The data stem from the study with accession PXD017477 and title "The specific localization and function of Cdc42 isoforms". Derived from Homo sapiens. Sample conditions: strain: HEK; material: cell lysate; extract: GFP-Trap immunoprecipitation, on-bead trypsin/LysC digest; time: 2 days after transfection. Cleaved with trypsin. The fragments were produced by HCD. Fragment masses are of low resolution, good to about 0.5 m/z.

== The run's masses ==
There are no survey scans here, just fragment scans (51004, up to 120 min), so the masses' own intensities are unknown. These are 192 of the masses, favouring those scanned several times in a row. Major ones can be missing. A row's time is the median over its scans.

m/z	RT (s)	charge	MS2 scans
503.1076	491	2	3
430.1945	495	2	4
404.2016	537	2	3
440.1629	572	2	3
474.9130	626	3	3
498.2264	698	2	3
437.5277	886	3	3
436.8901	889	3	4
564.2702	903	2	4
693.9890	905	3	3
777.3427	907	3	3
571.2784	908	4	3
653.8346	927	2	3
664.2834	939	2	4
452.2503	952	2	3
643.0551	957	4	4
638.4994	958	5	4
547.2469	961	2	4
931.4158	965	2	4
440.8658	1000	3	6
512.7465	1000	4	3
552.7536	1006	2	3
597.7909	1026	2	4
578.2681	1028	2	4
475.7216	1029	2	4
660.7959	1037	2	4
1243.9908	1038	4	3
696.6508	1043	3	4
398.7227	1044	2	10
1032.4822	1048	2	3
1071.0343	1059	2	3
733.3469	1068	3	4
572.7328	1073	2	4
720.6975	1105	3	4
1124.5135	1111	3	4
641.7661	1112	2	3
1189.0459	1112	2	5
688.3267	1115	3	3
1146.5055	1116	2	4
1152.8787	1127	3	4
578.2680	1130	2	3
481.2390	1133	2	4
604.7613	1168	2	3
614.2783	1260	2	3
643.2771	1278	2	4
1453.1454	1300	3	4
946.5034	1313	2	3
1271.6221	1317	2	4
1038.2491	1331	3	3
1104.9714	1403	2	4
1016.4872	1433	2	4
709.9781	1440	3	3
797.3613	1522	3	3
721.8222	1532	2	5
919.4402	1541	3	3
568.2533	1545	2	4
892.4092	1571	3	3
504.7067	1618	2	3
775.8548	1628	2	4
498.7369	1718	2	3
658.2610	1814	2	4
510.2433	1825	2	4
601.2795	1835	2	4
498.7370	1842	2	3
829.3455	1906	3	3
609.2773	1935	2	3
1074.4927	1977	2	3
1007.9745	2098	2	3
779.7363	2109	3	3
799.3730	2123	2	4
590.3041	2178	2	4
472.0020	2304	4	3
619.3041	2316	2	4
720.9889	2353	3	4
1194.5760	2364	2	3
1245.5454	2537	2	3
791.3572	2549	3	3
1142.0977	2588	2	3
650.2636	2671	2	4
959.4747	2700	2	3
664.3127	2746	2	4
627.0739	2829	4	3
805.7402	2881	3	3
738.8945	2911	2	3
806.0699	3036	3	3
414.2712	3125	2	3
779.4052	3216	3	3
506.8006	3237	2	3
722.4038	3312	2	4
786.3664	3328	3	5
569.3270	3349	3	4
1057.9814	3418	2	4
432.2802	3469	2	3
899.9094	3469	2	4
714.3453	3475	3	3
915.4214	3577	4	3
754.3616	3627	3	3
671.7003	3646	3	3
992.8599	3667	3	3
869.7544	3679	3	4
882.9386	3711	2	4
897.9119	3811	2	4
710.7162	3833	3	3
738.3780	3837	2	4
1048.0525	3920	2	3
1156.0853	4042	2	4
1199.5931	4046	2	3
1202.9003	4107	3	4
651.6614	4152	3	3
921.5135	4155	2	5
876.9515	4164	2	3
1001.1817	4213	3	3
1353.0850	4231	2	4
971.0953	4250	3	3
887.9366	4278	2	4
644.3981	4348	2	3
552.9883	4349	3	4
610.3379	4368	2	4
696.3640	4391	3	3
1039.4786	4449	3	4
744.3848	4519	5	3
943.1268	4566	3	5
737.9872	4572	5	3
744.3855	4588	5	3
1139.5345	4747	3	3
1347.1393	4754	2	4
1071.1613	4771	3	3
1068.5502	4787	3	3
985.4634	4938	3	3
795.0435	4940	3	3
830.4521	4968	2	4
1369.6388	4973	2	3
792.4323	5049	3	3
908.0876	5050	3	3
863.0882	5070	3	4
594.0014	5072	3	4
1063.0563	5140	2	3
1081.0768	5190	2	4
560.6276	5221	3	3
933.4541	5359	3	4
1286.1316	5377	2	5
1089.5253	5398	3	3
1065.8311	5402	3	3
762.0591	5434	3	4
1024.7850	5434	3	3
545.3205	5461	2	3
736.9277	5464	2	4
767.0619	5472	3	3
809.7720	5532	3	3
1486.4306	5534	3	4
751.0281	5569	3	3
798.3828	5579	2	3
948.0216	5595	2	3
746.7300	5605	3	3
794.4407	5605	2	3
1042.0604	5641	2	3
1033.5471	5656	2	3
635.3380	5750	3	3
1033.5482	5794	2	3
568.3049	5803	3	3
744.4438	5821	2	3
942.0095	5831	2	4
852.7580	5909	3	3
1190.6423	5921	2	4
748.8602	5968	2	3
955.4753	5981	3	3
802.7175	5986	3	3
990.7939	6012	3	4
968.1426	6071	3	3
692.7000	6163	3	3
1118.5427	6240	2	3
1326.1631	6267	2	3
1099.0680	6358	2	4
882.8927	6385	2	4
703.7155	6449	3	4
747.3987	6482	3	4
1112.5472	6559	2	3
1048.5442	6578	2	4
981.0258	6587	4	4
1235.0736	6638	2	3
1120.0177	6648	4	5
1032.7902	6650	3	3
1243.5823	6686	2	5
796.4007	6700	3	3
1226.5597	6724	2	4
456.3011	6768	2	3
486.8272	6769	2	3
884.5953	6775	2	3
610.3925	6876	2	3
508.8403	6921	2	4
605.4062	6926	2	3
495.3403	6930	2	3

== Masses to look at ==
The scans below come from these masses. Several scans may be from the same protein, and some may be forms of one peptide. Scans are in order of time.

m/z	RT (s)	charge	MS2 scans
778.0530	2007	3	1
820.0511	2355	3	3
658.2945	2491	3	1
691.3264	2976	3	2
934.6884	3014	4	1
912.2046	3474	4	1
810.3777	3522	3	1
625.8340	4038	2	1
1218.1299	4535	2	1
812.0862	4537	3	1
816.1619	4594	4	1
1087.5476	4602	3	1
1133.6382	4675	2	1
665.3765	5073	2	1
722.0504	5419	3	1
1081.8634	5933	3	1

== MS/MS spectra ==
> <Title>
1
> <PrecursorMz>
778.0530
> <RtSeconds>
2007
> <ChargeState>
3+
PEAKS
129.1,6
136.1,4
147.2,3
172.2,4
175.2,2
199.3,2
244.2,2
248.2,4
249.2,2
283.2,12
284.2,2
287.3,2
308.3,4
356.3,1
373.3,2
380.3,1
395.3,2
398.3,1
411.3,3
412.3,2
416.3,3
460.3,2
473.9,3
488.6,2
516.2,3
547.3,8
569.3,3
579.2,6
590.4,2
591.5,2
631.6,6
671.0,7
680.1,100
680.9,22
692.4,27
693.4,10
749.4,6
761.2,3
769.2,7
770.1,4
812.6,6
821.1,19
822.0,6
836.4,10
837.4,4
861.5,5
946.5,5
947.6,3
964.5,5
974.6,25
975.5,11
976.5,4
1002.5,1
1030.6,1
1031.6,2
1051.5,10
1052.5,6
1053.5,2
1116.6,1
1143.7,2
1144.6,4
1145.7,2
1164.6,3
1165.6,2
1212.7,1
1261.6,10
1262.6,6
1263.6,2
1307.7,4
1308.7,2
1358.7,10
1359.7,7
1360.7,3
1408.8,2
Possible sequences:
* TGKEYIPGQPPLSQSSDSSPTR (very high)
Fragment matches: 136.1 = imm. Y, 175.2 = y1, 373.3 = y3, 416.3 = b4, 460.3 = y4, 547.3 = y5, 579.2 = b5, 631.6 = y12 2+, 680.1 = y13 2+, 692.4 = b6, 693.4 = b6 M+1, 749.4 = y7, 821.1 = y16 2+, 836.4 = y8, 837.4 = y8 M+1, 964.5 = y9, 974.6 = b9, 975.5 = b9 M+1, 1051.5 = y10, 1052.5 = y10 M+1, 1164.6 = y11, 1165.6 = y11 M+1, 1261.6 = y12, 1262.6 = y12 M+1, 1358.7 = y13, 1359.7 = y13 M+1

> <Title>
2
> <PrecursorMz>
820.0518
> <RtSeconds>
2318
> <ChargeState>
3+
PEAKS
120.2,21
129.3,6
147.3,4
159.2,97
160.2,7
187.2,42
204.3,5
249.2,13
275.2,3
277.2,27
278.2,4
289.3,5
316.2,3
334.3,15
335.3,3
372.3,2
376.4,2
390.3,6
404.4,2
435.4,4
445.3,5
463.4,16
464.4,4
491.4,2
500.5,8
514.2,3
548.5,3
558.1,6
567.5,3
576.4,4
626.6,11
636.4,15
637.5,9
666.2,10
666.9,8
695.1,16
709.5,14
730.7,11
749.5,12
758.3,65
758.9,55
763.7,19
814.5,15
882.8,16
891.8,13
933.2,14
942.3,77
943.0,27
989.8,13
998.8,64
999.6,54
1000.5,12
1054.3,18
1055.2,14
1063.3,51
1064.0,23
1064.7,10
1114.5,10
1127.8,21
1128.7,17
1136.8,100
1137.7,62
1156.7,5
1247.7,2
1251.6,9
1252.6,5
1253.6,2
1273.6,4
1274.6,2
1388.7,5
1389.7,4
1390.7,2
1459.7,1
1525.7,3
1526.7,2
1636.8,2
Possible sequences:
* M(ox)TMEKGMSSGEGLPSRSSQVSAGK (high)
Fragment matches: 120.2 = a1, 147.3 = y1, 204.3 = y2, 249.2 = b2, 275.2 = y3, 500.5 = b9 2+, 666.2 = a6, 666.9 = b19 3+, 730.7 = y15 2+, 763.7 = y8, 814.5 = prec-H2O 3+, 882.8 = y18 2+ or b17-H2O 2+, 891.8 = b17 2+, 1127.8 = b22 2+, 1273.6 = y13, 1274.6 = y13 M+1, 1459.7 = y15

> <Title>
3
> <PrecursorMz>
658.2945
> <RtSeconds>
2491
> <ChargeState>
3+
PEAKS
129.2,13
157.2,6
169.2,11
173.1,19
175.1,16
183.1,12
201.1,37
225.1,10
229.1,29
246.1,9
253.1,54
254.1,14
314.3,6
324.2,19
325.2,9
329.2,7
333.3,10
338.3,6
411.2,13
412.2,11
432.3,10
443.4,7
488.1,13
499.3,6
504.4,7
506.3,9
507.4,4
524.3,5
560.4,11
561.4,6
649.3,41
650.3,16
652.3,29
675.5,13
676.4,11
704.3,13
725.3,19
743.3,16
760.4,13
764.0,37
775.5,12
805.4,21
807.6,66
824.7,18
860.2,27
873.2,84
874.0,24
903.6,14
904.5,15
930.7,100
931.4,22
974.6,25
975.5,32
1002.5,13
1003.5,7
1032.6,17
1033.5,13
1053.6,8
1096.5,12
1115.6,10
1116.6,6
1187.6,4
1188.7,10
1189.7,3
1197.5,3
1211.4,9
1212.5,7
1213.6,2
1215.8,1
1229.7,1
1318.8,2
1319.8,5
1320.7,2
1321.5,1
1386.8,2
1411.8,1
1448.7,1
Possible sequences:
* IDMSSNNGCMRDPTLYR (high)
Fragment matches: 157.2 = y1-H2O, 175.1 = y1, 201.1 = a2, 229.1 = b2, 338.3 = y2, 506.3 = a5, 649.3 = y5, 650.3 = y5 M+1, 652.3 = prec-H2O 3+, 764.0 = y13 2+, 807.6 = y14 2+, 873.2 = y15 2+, 903.6 = y7-NH3, 930.7 = y16 2+, 1053.6 = b10, 1211.4 = y10, 1212.5 = y10 M+1

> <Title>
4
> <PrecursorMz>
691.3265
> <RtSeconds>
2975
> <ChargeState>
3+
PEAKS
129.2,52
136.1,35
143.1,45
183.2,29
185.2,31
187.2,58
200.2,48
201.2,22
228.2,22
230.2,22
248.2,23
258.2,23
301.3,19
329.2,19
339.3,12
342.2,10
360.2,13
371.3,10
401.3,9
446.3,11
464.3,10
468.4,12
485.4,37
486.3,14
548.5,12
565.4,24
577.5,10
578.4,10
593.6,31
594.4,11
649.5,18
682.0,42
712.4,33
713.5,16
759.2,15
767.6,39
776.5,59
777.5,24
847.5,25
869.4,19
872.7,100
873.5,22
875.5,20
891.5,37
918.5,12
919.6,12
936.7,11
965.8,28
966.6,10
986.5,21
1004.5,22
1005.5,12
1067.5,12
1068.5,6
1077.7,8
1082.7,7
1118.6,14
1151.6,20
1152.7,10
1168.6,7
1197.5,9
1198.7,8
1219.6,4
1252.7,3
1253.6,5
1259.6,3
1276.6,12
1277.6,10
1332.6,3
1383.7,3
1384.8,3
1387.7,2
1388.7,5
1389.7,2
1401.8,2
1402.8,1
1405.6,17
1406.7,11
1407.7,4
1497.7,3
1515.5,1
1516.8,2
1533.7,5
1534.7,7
Possible sequences:
* AAGEPIKEGDNDYFTCITK (high)
Fragment matches: 129.2 = y1-H2O, 136.1 = imm. Y, 143.1 = b2, 200.2 = b3, 230.2 = y2-H2O, 248.2 = y2, 329.2 = b4, 446.3 = y4-H2O, 464.3 = y4, 565.4 = y5, 712.4 = y6, 713.5 = y6 M+1, 767.6 = y13 2+, 847.5 = b16-H2O 2+, 872.7 = y15 2+, 875.5 = y7, 965.8 = y17 2+, 1082.7 = b11, 1197.5 = b12, 1198.7 = b12 M+1, 1219.6 = y10, 1259.6 = y11-NH3, 1276.6 = y11, 1277.6 = y11 M+1, 1332.6 = a13, 1387.7 = y12-H2O, 1388.7 = y12-NH3, 1389.7 = y12-NH3 M+1, 1405.6 = y12, 1406.7 = y12 M+1, 1533.7 = y13

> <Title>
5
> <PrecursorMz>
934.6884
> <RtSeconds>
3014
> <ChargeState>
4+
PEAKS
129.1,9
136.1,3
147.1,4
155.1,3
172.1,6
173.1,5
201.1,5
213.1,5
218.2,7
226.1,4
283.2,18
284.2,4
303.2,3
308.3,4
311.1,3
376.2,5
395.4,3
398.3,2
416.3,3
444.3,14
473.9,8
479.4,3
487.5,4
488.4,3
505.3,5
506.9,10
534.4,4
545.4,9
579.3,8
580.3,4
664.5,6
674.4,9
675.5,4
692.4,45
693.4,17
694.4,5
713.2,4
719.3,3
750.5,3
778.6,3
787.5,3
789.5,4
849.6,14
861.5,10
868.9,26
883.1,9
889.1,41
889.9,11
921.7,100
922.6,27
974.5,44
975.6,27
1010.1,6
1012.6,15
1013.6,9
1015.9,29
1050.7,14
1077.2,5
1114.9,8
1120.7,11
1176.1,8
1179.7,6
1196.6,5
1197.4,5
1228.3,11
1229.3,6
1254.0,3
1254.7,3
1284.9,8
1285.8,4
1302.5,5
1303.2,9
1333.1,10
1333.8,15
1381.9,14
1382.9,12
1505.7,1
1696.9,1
Possible sequences: no confident match

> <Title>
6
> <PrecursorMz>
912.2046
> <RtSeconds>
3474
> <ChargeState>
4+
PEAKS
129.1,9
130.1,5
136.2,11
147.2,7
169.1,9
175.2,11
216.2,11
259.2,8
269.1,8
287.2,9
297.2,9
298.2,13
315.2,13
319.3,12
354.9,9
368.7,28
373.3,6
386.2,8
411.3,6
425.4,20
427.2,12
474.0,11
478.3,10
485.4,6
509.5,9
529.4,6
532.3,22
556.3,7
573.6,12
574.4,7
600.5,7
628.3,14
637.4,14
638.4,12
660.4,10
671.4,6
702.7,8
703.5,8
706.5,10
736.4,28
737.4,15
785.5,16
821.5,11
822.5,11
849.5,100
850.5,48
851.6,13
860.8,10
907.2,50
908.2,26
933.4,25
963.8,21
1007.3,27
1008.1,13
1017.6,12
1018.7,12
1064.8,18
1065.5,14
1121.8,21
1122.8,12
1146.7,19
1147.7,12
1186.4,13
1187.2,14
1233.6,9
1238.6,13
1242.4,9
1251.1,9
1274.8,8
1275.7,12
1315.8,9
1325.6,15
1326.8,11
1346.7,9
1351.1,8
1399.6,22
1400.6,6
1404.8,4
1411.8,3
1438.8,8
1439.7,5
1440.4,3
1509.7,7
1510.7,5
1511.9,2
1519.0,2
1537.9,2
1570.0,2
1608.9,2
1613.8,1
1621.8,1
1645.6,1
Possible sequences:
* LRHTEVLPAEEENDSLGADGTHGAGAMESAAGVLIK (very high)
Fragment matches: 129.1 = y1-H2O, 147.2 = y1, 319.3 = b5 2+, 368.7 = b6 2+, 373.3 = y3, 425.4 = b7 2+, 474.0 = b8 2+, 509.5 = b9 2+, 529.4 = y5, 600.5 = y6, 637.4 = b5, 671.4 = y7, 736.4 = b6, 737.4 = b6 M+1, 821.5 = a7, 849.5 = b7, 850.5 = b7 M+1, 907.2 = y20 2+, 933.4 = y29 3+, 963.8 = y21 2+ or b28 3+, 1007.3 = y22 2+, 1017.6 = b9, 1018.7 = y10, 1064.8 = y23 2+, 1121.8 = y24 2+, 1146.7 = y12 or b10, 1186.4 = y25 2+ or b22 2+, 1274.8 = y14, 1275.7 = b11, 1399.6 = y29 2+, 1404.8 = b12, 1411.8 = y15

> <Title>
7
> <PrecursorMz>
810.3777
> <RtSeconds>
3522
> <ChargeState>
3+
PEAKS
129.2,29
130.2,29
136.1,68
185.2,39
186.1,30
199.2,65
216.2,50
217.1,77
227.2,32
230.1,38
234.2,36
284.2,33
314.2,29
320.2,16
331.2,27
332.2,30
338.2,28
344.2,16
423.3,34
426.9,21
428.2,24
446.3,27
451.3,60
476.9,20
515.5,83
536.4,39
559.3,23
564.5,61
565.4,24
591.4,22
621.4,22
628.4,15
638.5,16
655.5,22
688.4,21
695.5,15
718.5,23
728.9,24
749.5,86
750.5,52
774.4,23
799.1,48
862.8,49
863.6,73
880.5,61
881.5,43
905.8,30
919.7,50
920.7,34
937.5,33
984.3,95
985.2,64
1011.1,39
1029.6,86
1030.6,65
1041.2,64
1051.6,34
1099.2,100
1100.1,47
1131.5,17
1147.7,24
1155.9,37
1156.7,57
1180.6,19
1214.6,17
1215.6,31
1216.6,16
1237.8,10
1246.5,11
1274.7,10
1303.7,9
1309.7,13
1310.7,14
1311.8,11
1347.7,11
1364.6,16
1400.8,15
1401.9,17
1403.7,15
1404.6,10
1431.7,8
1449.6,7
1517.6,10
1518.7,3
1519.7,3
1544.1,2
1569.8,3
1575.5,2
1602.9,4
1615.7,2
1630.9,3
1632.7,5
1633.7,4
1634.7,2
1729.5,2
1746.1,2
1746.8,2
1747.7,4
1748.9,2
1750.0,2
Possible sequences:
* LLSHLGQMGQDEMQRLENDNT (very high)
Fragment matches: 199.2 = a2, 227.2 = b2, 234.2 = y2, 314.2 = b3, 331.2 = y3-H2O, 332.2 = y3-NH3, 446.3 = y4-NH3, 451.3 = b4, 564.5 = b5, 565.4 = b5 M+1, 621.4 = b6, 655.5 = b12 2+, 749.5 = b7, 750.5 = b7 M+1, 880.5 = b8, 881.5 = b8 M+1, 919.7 = b16 2+, 937.5 = b9, 984.3 = b17 2+, 1041.2 = b18 2+, 1155.9 = b20 2+, 1180.6 = b11, 1309.7 = b12, 1347.7 = y11-NH3, 1364.6 = y11

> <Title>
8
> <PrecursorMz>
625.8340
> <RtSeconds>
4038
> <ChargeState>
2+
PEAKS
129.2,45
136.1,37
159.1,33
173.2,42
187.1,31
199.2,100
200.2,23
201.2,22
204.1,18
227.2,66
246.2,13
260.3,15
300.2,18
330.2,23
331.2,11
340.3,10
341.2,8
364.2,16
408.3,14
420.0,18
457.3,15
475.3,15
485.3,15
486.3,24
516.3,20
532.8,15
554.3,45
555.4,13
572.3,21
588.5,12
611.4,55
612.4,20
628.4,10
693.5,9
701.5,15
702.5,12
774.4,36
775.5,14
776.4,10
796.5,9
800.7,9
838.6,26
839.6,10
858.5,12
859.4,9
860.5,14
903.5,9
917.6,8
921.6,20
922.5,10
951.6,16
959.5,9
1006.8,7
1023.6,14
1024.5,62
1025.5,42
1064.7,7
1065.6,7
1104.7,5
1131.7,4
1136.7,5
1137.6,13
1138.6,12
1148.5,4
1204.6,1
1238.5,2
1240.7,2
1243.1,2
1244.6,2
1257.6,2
Possible sequences:
* ILCFYGPPGVGK (high)
Fragment matches: 129.2 = y1-H2O, 136.1 = imm. Y, 187.1 = y2-NH3, 199.2 = a2, 204.1 = y2, 227.2 = b2, 330.2 = b3, 457.3 = y5, 554.3 = y6, 555.4 = y6 M+1, 611.4 = y7, 612.4 = y7 M+1, 774.4 = y8, 775.5 = y8 M+1, 903.5 = y9-H2O, 921.6 = y9, 922.5 = y9 M+1, 1024.5 = y10, 1025.5 = y10 M+1, 1104.7 = b11, 1137.6 = y11

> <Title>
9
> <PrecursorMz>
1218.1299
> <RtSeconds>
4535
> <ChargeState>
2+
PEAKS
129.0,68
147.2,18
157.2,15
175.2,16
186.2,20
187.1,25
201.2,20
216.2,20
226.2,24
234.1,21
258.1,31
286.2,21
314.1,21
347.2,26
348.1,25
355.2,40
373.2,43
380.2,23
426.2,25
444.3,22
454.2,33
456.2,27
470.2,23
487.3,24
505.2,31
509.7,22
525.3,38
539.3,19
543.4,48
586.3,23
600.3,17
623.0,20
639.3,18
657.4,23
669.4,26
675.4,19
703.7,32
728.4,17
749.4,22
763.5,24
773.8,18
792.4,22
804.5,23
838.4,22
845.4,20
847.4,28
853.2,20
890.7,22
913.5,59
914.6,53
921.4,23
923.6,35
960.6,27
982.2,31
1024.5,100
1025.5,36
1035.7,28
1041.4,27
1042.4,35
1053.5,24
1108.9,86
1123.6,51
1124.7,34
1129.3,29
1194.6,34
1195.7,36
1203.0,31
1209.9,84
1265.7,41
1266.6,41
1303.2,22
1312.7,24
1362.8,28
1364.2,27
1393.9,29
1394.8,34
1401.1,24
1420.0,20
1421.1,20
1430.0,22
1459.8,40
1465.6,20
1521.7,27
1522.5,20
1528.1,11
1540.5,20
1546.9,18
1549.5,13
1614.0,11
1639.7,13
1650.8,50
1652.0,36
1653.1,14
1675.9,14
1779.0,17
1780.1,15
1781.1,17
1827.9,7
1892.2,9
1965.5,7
Possible sequences:
* GEVSVALKEQQAAVTSSIMQAMR picked at isotope +1 (very high)
Fragment matches: 157.2 = y1-H2O, 175.2 = y1, 187.1 = b2, 258.1 = a3, 286.2 = b3, 355.2 = b4-H2O, 373.2 = b4, 444.3 = a5, 454.2 = b5-H2O, 487.3 = y4-H2O, 505.2 = y4, 525.3 = b6-H2O, 543.4 = b6, 749.4 = y6, 913.5 = b9, 923.6 = y8, 982.2 = y18 2+, 1024.5 = y9, 1025.5 = y9 M+1, 1123.6 = y10, 1124.7 = y10 M+1, 1194.6 = y11, 1265.7 = y12, 1521.7 = y14, 1522.5 = y14 M+1, 1650.8 = y15, 1652.0 = y15 M+1, 1779.0 = y16, 1780.1 = y16 M+1

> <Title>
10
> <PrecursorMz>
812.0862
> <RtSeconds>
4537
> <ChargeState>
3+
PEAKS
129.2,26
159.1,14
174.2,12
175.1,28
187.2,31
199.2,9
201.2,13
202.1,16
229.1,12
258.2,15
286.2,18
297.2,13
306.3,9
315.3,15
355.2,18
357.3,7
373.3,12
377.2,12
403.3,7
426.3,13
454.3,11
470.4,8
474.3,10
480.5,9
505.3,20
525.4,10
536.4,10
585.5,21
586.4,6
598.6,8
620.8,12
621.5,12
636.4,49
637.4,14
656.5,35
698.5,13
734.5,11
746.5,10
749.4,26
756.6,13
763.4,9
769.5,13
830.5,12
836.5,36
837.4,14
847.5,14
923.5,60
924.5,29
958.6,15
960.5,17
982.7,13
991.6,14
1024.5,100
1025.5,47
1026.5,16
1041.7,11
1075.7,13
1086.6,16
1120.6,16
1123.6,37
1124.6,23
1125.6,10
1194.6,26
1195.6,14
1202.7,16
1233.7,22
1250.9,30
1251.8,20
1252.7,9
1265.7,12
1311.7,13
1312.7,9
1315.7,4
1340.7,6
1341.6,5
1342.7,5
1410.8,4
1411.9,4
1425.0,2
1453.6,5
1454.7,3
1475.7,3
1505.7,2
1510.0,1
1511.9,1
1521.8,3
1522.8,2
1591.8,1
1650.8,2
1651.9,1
Possible sequences:
* GEVSVALKEQQAAVTSSIMQAMR (very high)
Fragment matches: 159.1 = a2, 175.1 = y1, 187.2 = b2, 258.2 = a3, 286.2 = b3, 306.3 = y2, 355.2 = b4-H2O, 373.3 = b4, 377.2 = y3, 454.3 = b5-H2O, 505.3 = y4, 525.4 = b6-H2O, 585.5 = b11 2+, 620.8 = b12 2+, 636.4 = y5, 637.4 = y5 M+1, 656.5 = b13 2+, 749.4 = y6, 756.6 = b15 2+, 836.5 = y7, 837.4 = y7 M+1, 923.5 = y8, 924.5 = y8 M+1, 1024.5 = y9, 1025.5 = y9 M+1, 1041.7 = b10, 1123.6 = y10, 1194.6 = y11, 1195.6 = y11 M+1, 1265.7 = y12, 1311.7 = b13, 1312.7 = b13 M+1, 1410.8 = b14, 1411.9 = b14 M+1, 1511.9 = b15, 1521.8 = y14, 1522.8 = y14 M+1, 1650.8 = y15, 1651.9 = y15 M+1

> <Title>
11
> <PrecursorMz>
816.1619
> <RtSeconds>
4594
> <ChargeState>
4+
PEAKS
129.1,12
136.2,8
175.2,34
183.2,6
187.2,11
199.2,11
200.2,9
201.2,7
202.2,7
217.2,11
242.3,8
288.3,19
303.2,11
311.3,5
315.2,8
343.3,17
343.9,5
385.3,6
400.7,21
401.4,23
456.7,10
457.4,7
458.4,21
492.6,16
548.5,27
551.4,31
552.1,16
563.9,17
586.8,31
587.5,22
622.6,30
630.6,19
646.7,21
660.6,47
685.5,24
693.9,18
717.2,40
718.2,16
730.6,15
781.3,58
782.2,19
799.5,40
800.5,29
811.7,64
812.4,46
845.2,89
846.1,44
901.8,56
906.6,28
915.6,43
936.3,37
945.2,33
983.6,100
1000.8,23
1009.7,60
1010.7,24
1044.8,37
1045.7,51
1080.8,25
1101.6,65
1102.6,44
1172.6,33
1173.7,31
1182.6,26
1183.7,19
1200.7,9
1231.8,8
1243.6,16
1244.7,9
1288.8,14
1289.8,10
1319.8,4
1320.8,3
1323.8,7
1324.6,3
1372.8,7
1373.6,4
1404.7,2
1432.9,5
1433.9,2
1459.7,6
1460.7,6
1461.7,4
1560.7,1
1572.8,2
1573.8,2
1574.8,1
Possible sequences:
* RVEELGDLAQAHIQQLSEAAGEDDHFLIR picked at isotope +1 (moderate)
* RVEELGDLAQ(deam)AHIQQLSEAAGEDDHFLIR (very low)
* RVEELGDLAQAHIQ(deam)QLSEAAGEDDHFLIR (very low)
* RVEELGDLAQAHIQQ(deam)LSEAAGEDDHFLIR (very low)
Fragment matches under the best match: 175.2 = y1, 288.3 = y2, 385.3 = b3, 401.4 = y3, 456.7 = b8 2+, 458.4 = y7 2+, 492.6 = b9 2+, 548.5 = y4, 551.4 = y9 2+, 563.9 = b15 3+, 586.8 = y10 2+, 622.6 = y11 2+, 630.6 = b17 3+, 660.6 = b12 2+, 685.5 = y5, 693.9 = y18 3+, 717.2 = b13 2+, 730.6 = y13 2+, 781.3 = b14 2+, 799.5 = b7, 800.5 = y6, 811.7 = prec-H2O 4+, 845.2 = b15 2+, 901.8 = b16 2+, 915.6 = y7, 936.3 = b17-H2O 2+, 945.2 = b17 2+, 983.6 = b9, 1000.8 = b18-H2O 2+, 1009.7 = b18 2+, 1044.8 = b19 2+ or y8, 1080.8 = b20 2+, 1101.6 = y9, 1102.6 = y9 M+1, 1172.6 = y10, 1182.6 = b11, 1183.7 = b11 M+1, 1243.6 = y11, 1244.7 = y11 M+1, 1288.8 = b24 2+, 1319.8 = b12, 1320.8 = b12 M+1, 1372.8 = y12, 1373.6 = y12 M+1, 1432.9 = b13, 1433.9 = b13 M+1, 1459.7 = y13, 1460.7 = y13 M+1, 1560.7 = b14, 1572.8 = y14

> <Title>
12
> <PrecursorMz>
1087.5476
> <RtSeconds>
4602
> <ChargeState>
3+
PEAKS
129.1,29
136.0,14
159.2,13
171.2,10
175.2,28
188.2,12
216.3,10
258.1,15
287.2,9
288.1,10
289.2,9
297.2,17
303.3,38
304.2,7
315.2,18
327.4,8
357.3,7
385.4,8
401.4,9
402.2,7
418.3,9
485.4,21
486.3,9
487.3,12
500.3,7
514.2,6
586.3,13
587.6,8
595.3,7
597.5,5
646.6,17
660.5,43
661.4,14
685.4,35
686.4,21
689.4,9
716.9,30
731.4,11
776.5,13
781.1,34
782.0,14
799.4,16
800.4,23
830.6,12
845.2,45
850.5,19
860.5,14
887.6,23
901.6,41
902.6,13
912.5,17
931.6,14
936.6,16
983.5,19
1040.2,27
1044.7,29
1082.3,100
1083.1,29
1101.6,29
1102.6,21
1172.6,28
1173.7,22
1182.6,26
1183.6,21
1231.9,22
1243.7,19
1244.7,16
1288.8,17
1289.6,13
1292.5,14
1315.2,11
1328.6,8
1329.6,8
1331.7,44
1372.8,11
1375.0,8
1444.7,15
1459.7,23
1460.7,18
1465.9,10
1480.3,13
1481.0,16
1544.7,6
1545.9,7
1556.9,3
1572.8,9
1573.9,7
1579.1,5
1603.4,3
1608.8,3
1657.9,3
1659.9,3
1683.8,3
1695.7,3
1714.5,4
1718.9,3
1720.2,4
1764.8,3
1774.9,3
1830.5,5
Possible sequences:
* RVEELGDLAQAHIQQLSEAAGEDDHFLIR (very high)
Fragment matches: 129.1 = a1 or b2 2+, 175.2 = y1, 258.1 = b4 2+, 288.1 = y2, 357.3 = a3, 401.4 = y3, 514.2 = b4, 660.5 = b12 2+, 685.4 = y5, 716.9 = b13 2+, 781.1 = b14 2+, 799.4 = b7, 800.4 = y6, 845.2 = b15 2+, 901.6 = b16 2+, 912.5 = b8, 983.5 = b9, 1040.2 = y18 2+, 1101.6 = y9, 1102.6 = y9 M+1, 1172.6 = y10, 1182.6 = b11, 1183.6 = b11 M+1, 1231.9 = y22 2+, 1243.7 = y11, 1244.7 = y11 M+1, 1288.8 = b24 2+, 1459.7 = y13, 1460.7 = y13 M+1, 1572.8 = y14, 1573.9 = y14 M+1, 1683.8 = y15-NH3

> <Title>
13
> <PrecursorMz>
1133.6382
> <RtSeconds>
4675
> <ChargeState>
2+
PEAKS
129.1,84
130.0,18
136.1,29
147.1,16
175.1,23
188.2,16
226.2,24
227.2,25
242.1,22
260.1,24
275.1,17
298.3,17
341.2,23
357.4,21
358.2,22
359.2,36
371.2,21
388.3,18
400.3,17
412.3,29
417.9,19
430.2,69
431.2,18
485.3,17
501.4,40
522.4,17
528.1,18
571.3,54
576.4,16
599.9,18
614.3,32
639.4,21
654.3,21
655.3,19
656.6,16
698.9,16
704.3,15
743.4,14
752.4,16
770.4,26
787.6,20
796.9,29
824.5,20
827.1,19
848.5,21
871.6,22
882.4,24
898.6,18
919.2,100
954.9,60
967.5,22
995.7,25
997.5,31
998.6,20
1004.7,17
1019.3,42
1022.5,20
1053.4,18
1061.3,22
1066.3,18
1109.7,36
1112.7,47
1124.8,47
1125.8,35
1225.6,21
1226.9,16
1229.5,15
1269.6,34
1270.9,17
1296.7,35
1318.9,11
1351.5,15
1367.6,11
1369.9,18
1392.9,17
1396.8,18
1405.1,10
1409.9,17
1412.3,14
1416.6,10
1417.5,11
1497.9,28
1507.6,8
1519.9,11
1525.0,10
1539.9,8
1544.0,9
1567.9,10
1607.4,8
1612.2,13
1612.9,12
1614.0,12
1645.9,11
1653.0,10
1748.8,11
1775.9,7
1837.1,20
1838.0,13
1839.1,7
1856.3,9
Possible sequences:
* TEKAPKDQVDIAVQELLQLK (very high)
Fragment matches: 129.1 = y1-H2O, 147.1 = y1, 242.1 = y2-H2O, 260.1 = y2, 341.2 = b3-H2O, 359.2 = b3, 371.2 = y3-NH3, 388.3 = y3, 412.3 = b4-H2O, 430.2 = b4, 431.2 = b4 M+1, 501.4 = y4, 614.3 = y5, 655.3 = b6, 743.4 = y6, 752.4 = b7-H2O, 770.4 = b7, 827.1 = b15 2+, 871.6 = y7, 898.6 = b8, 919.2 = y16 2+, 954.9 = y17 2+, 997.5 = b9, 998.6 = b9 M+1, 1112.7 = b10, 1124.8 = prec-H2O 2+, 1225.6 = b11, 1269.6 = y11, 1296.7 = b12, 1837.1 = y16, 1838.0 = y16 M+1

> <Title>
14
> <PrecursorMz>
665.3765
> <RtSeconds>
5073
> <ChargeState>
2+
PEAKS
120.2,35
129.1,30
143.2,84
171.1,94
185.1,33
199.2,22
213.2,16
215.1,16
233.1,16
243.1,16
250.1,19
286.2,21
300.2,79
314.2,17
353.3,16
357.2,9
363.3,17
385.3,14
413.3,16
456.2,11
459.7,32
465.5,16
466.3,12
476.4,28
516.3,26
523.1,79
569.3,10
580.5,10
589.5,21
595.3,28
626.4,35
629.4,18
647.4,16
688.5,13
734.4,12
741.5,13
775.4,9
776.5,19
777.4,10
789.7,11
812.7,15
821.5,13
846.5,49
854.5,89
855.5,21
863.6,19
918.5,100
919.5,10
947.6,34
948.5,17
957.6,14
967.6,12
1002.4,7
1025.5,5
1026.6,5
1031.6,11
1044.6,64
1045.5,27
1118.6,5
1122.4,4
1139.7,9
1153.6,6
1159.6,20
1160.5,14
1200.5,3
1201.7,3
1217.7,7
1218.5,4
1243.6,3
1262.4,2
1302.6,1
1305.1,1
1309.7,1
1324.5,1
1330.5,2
Possible sequences:
* GLDPTGTVILLCK (high)
Fragment matches: 129.1 = y1-H2O, 143.2 = a2, 171.1 = b2, 233.1 = y2-NH3, 250.1 = y2, 286.2 = b3, 363.3 = y3, 456.2 = a5, 466.3 = b5-H2O, 476.4 = y4, 523.1 = y10 2+, 580.5 = y11 2+, 589.5 = y5, 688.5 = y6, 741.5 = b8, 846.5 = y8, 854.5 = b9, 855.5 = b9 M+1, 947.6 = y9, 948.5 = y9 M+1, 967.6 = b10, 1026.6 = y10-H2O, 1044.6 = y10, 1045.5 = y10 M+1, 1159.6 = y11, 1160.5 = y11 M+1

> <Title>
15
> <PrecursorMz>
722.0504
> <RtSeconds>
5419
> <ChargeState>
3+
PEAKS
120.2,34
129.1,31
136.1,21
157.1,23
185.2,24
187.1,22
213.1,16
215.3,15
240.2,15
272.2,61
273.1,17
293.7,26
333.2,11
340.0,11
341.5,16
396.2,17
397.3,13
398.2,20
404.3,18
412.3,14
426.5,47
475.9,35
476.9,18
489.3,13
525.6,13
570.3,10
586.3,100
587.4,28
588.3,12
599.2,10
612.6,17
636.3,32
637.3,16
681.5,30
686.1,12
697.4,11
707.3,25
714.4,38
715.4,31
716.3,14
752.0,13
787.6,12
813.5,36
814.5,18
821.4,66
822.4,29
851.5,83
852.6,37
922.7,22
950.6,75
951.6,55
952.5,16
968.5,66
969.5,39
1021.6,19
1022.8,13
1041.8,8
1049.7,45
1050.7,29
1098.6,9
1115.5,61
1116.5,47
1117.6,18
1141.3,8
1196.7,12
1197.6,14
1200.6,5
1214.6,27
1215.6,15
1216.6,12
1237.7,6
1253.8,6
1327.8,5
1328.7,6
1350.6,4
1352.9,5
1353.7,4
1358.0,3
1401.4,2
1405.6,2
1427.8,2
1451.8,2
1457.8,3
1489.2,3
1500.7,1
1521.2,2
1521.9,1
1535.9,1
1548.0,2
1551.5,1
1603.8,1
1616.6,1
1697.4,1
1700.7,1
Possible sequences:
* RLISPNLGVVFFNACEAASR (high)
Fragment matches: 120.2 = imm. F, 129.1 = a1, 136.1 = b2 2+, 157.1 = y1-H2O, 333.2 = y3, 341.5 = b6 2+, 404.3 = y4, 426.5 = b8 2+, 475.9 = b9 2+, 525.6 = b10 2+, 636.3 = y6, 637.3 = y6 M+1, 681.5 = b6, 686.1 = y13 2+, 707.3 = y7, 821.4 = y8, 822.4 = y8 M+1, 851.5 = b8, 852.6 = b8 M+1, 950.6 = b9, 951.6 = b9 M+1, 968.5 = y9, 969.5 = y9 M+1, 1049.7 = b10, 1050.7 = b10 M+1, 1115.5 = y10, 1116.5 = y10 M+1, 1196.7 = b11, 1214.6 = y11, 1215.6 = y11 M+1, 1457.8 = b13

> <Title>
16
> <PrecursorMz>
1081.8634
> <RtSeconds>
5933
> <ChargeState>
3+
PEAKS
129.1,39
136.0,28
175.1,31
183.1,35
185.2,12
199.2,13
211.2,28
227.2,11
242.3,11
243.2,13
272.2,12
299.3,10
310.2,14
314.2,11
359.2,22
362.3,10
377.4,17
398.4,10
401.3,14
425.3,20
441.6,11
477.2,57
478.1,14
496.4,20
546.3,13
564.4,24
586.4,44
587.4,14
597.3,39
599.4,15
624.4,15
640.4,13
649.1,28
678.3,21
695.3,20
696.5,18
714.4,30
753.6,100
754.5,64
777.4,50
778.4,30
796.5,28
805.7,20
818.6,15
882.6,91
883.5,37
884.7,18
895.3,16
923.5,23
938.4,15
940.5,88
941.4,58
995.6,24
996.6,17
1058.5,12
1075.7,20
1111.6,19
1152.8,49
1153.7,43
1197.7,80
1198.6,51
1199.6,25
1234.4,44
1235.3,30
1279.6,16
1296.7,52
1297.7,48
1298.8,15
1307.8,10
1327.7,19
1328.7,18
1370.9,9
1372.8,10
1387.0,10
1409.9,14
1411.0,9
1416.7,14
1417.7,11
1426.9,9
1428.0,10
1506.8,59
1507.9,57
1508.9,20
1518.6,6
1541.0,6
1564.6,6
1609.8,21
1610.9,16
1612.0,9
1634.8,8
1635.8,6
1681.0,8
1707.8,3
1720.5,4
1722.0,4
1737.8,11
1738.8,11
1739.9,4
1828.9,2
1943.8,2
Possible sequences:
* TGNKYNVYPTYDFACPIVDSIEGVTHALR (high)
Fragment matches: 136.0 = imm. Y, 175.1 = y1, 299.3 = y5 2+, 359.2 = y3, 377.4 = y7 2+, 401.3 = b4, 496.4 = y4, 546.3 = b5-H2O, 564.4 = b5, 597.3 = y5, 599.4 = y11 2+, 678.3 = b6, 696.5 = y6, 753.6 = y7 or y14 2+, 777.4 = b7, 778.4 = b7 M+1, 796.5 = y15-H2O 2+, 805.7 = y15 2+, 882.6 = y8, 883.5 = y8 M+1, 923.5 = b8-NH3, 940.5 = b8, 941.4 = b8 M+1, 995.6 = y9, 996.6 = y9 M+1, 1152.8 = y21 2+, 1197.7 = y11, 1198.6 = y11 M+1, 1234.4 = y22 2+, 1296.7 = y12, 1297.7 = y12 M+1, 1416.7 = b12, 1417.7 = b12 M+1, 1506.8 = y14, 1507.9 = y14 M+1, 1609.8 = y15, 1610.9 = y15 M+1, 1634.8 = b14, 1635.8 = b14 M+1, 1681.0 = y16, 1737.8 = b15, 1738.8 = b15 M+1

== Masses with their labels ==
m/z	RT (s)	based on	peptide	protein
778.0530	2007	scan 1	TGKEYIPGQPPLSQSSDSSPTR	EPRS1
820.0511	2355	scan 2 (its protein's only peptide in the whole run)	M(ox)TMEKGMSSGEGLPSRSSQVSAGK	TASP1 (rests on one peptide)
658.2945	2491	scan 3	IDMSSNNGCMRDPTLYR	EPRS1
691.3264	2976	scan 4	AAGEPIKEGDNDYFTCITK	DNAJC2
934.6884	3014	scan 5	not assigned	-
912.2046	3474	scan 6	LRHTEVLPAEEENDSLGADGTHGAGAMESAAGVLIK	EDC4
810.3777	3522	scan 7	LLSHLGQMGQDEMQRLENDNT	MMS22L
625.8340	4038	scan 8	ILCFYGPPGVGK	LONP1
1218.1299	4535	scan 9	GEVSVALKEQQAAVTSSIMQAMR picked at isotope +1	EDC4
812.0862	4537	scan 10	GEVSVALKEQQAAVTSSIMQAMR	EDC4
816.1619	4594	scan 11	RVEELGDLAQAHIQQLSEAAGEDDHFLIR picked at isotope +1 (modification uncertain)	RIMOC1
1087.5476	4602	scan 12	RVEELGDLAQAHIQQLSEAAGEDDHFLIR	RIMOC1
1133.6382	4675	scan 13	TEKAPKDQVDIAVQELLQLK	EPRS1
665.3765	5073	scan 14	GLDPTGTVILLCK	SKIC2
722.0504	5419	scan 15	RLISPNLGVVFFNACEAASR	MAP1S
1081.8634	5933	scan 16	TGNKYNVYPTYDFACPIVDSIEGVTHALR	EPRS1

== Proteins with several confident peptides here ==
- Scans 1, 3, 13 and 16: 4 peptides of Bifunctional glutamate/proline--tRNA ligase (EPRS1, P07814). These scans cover residues 342-358, 367-395, 868-889 and 920-939 of its 1512 residues.
- Scans 6, 9 and 10: 2 peptides of Enhancer of mRNA-decapping protein 4 (EDC4, Q6P2E9). These scans cover residues 472-507 and 1225-1247 of its 1401 residues.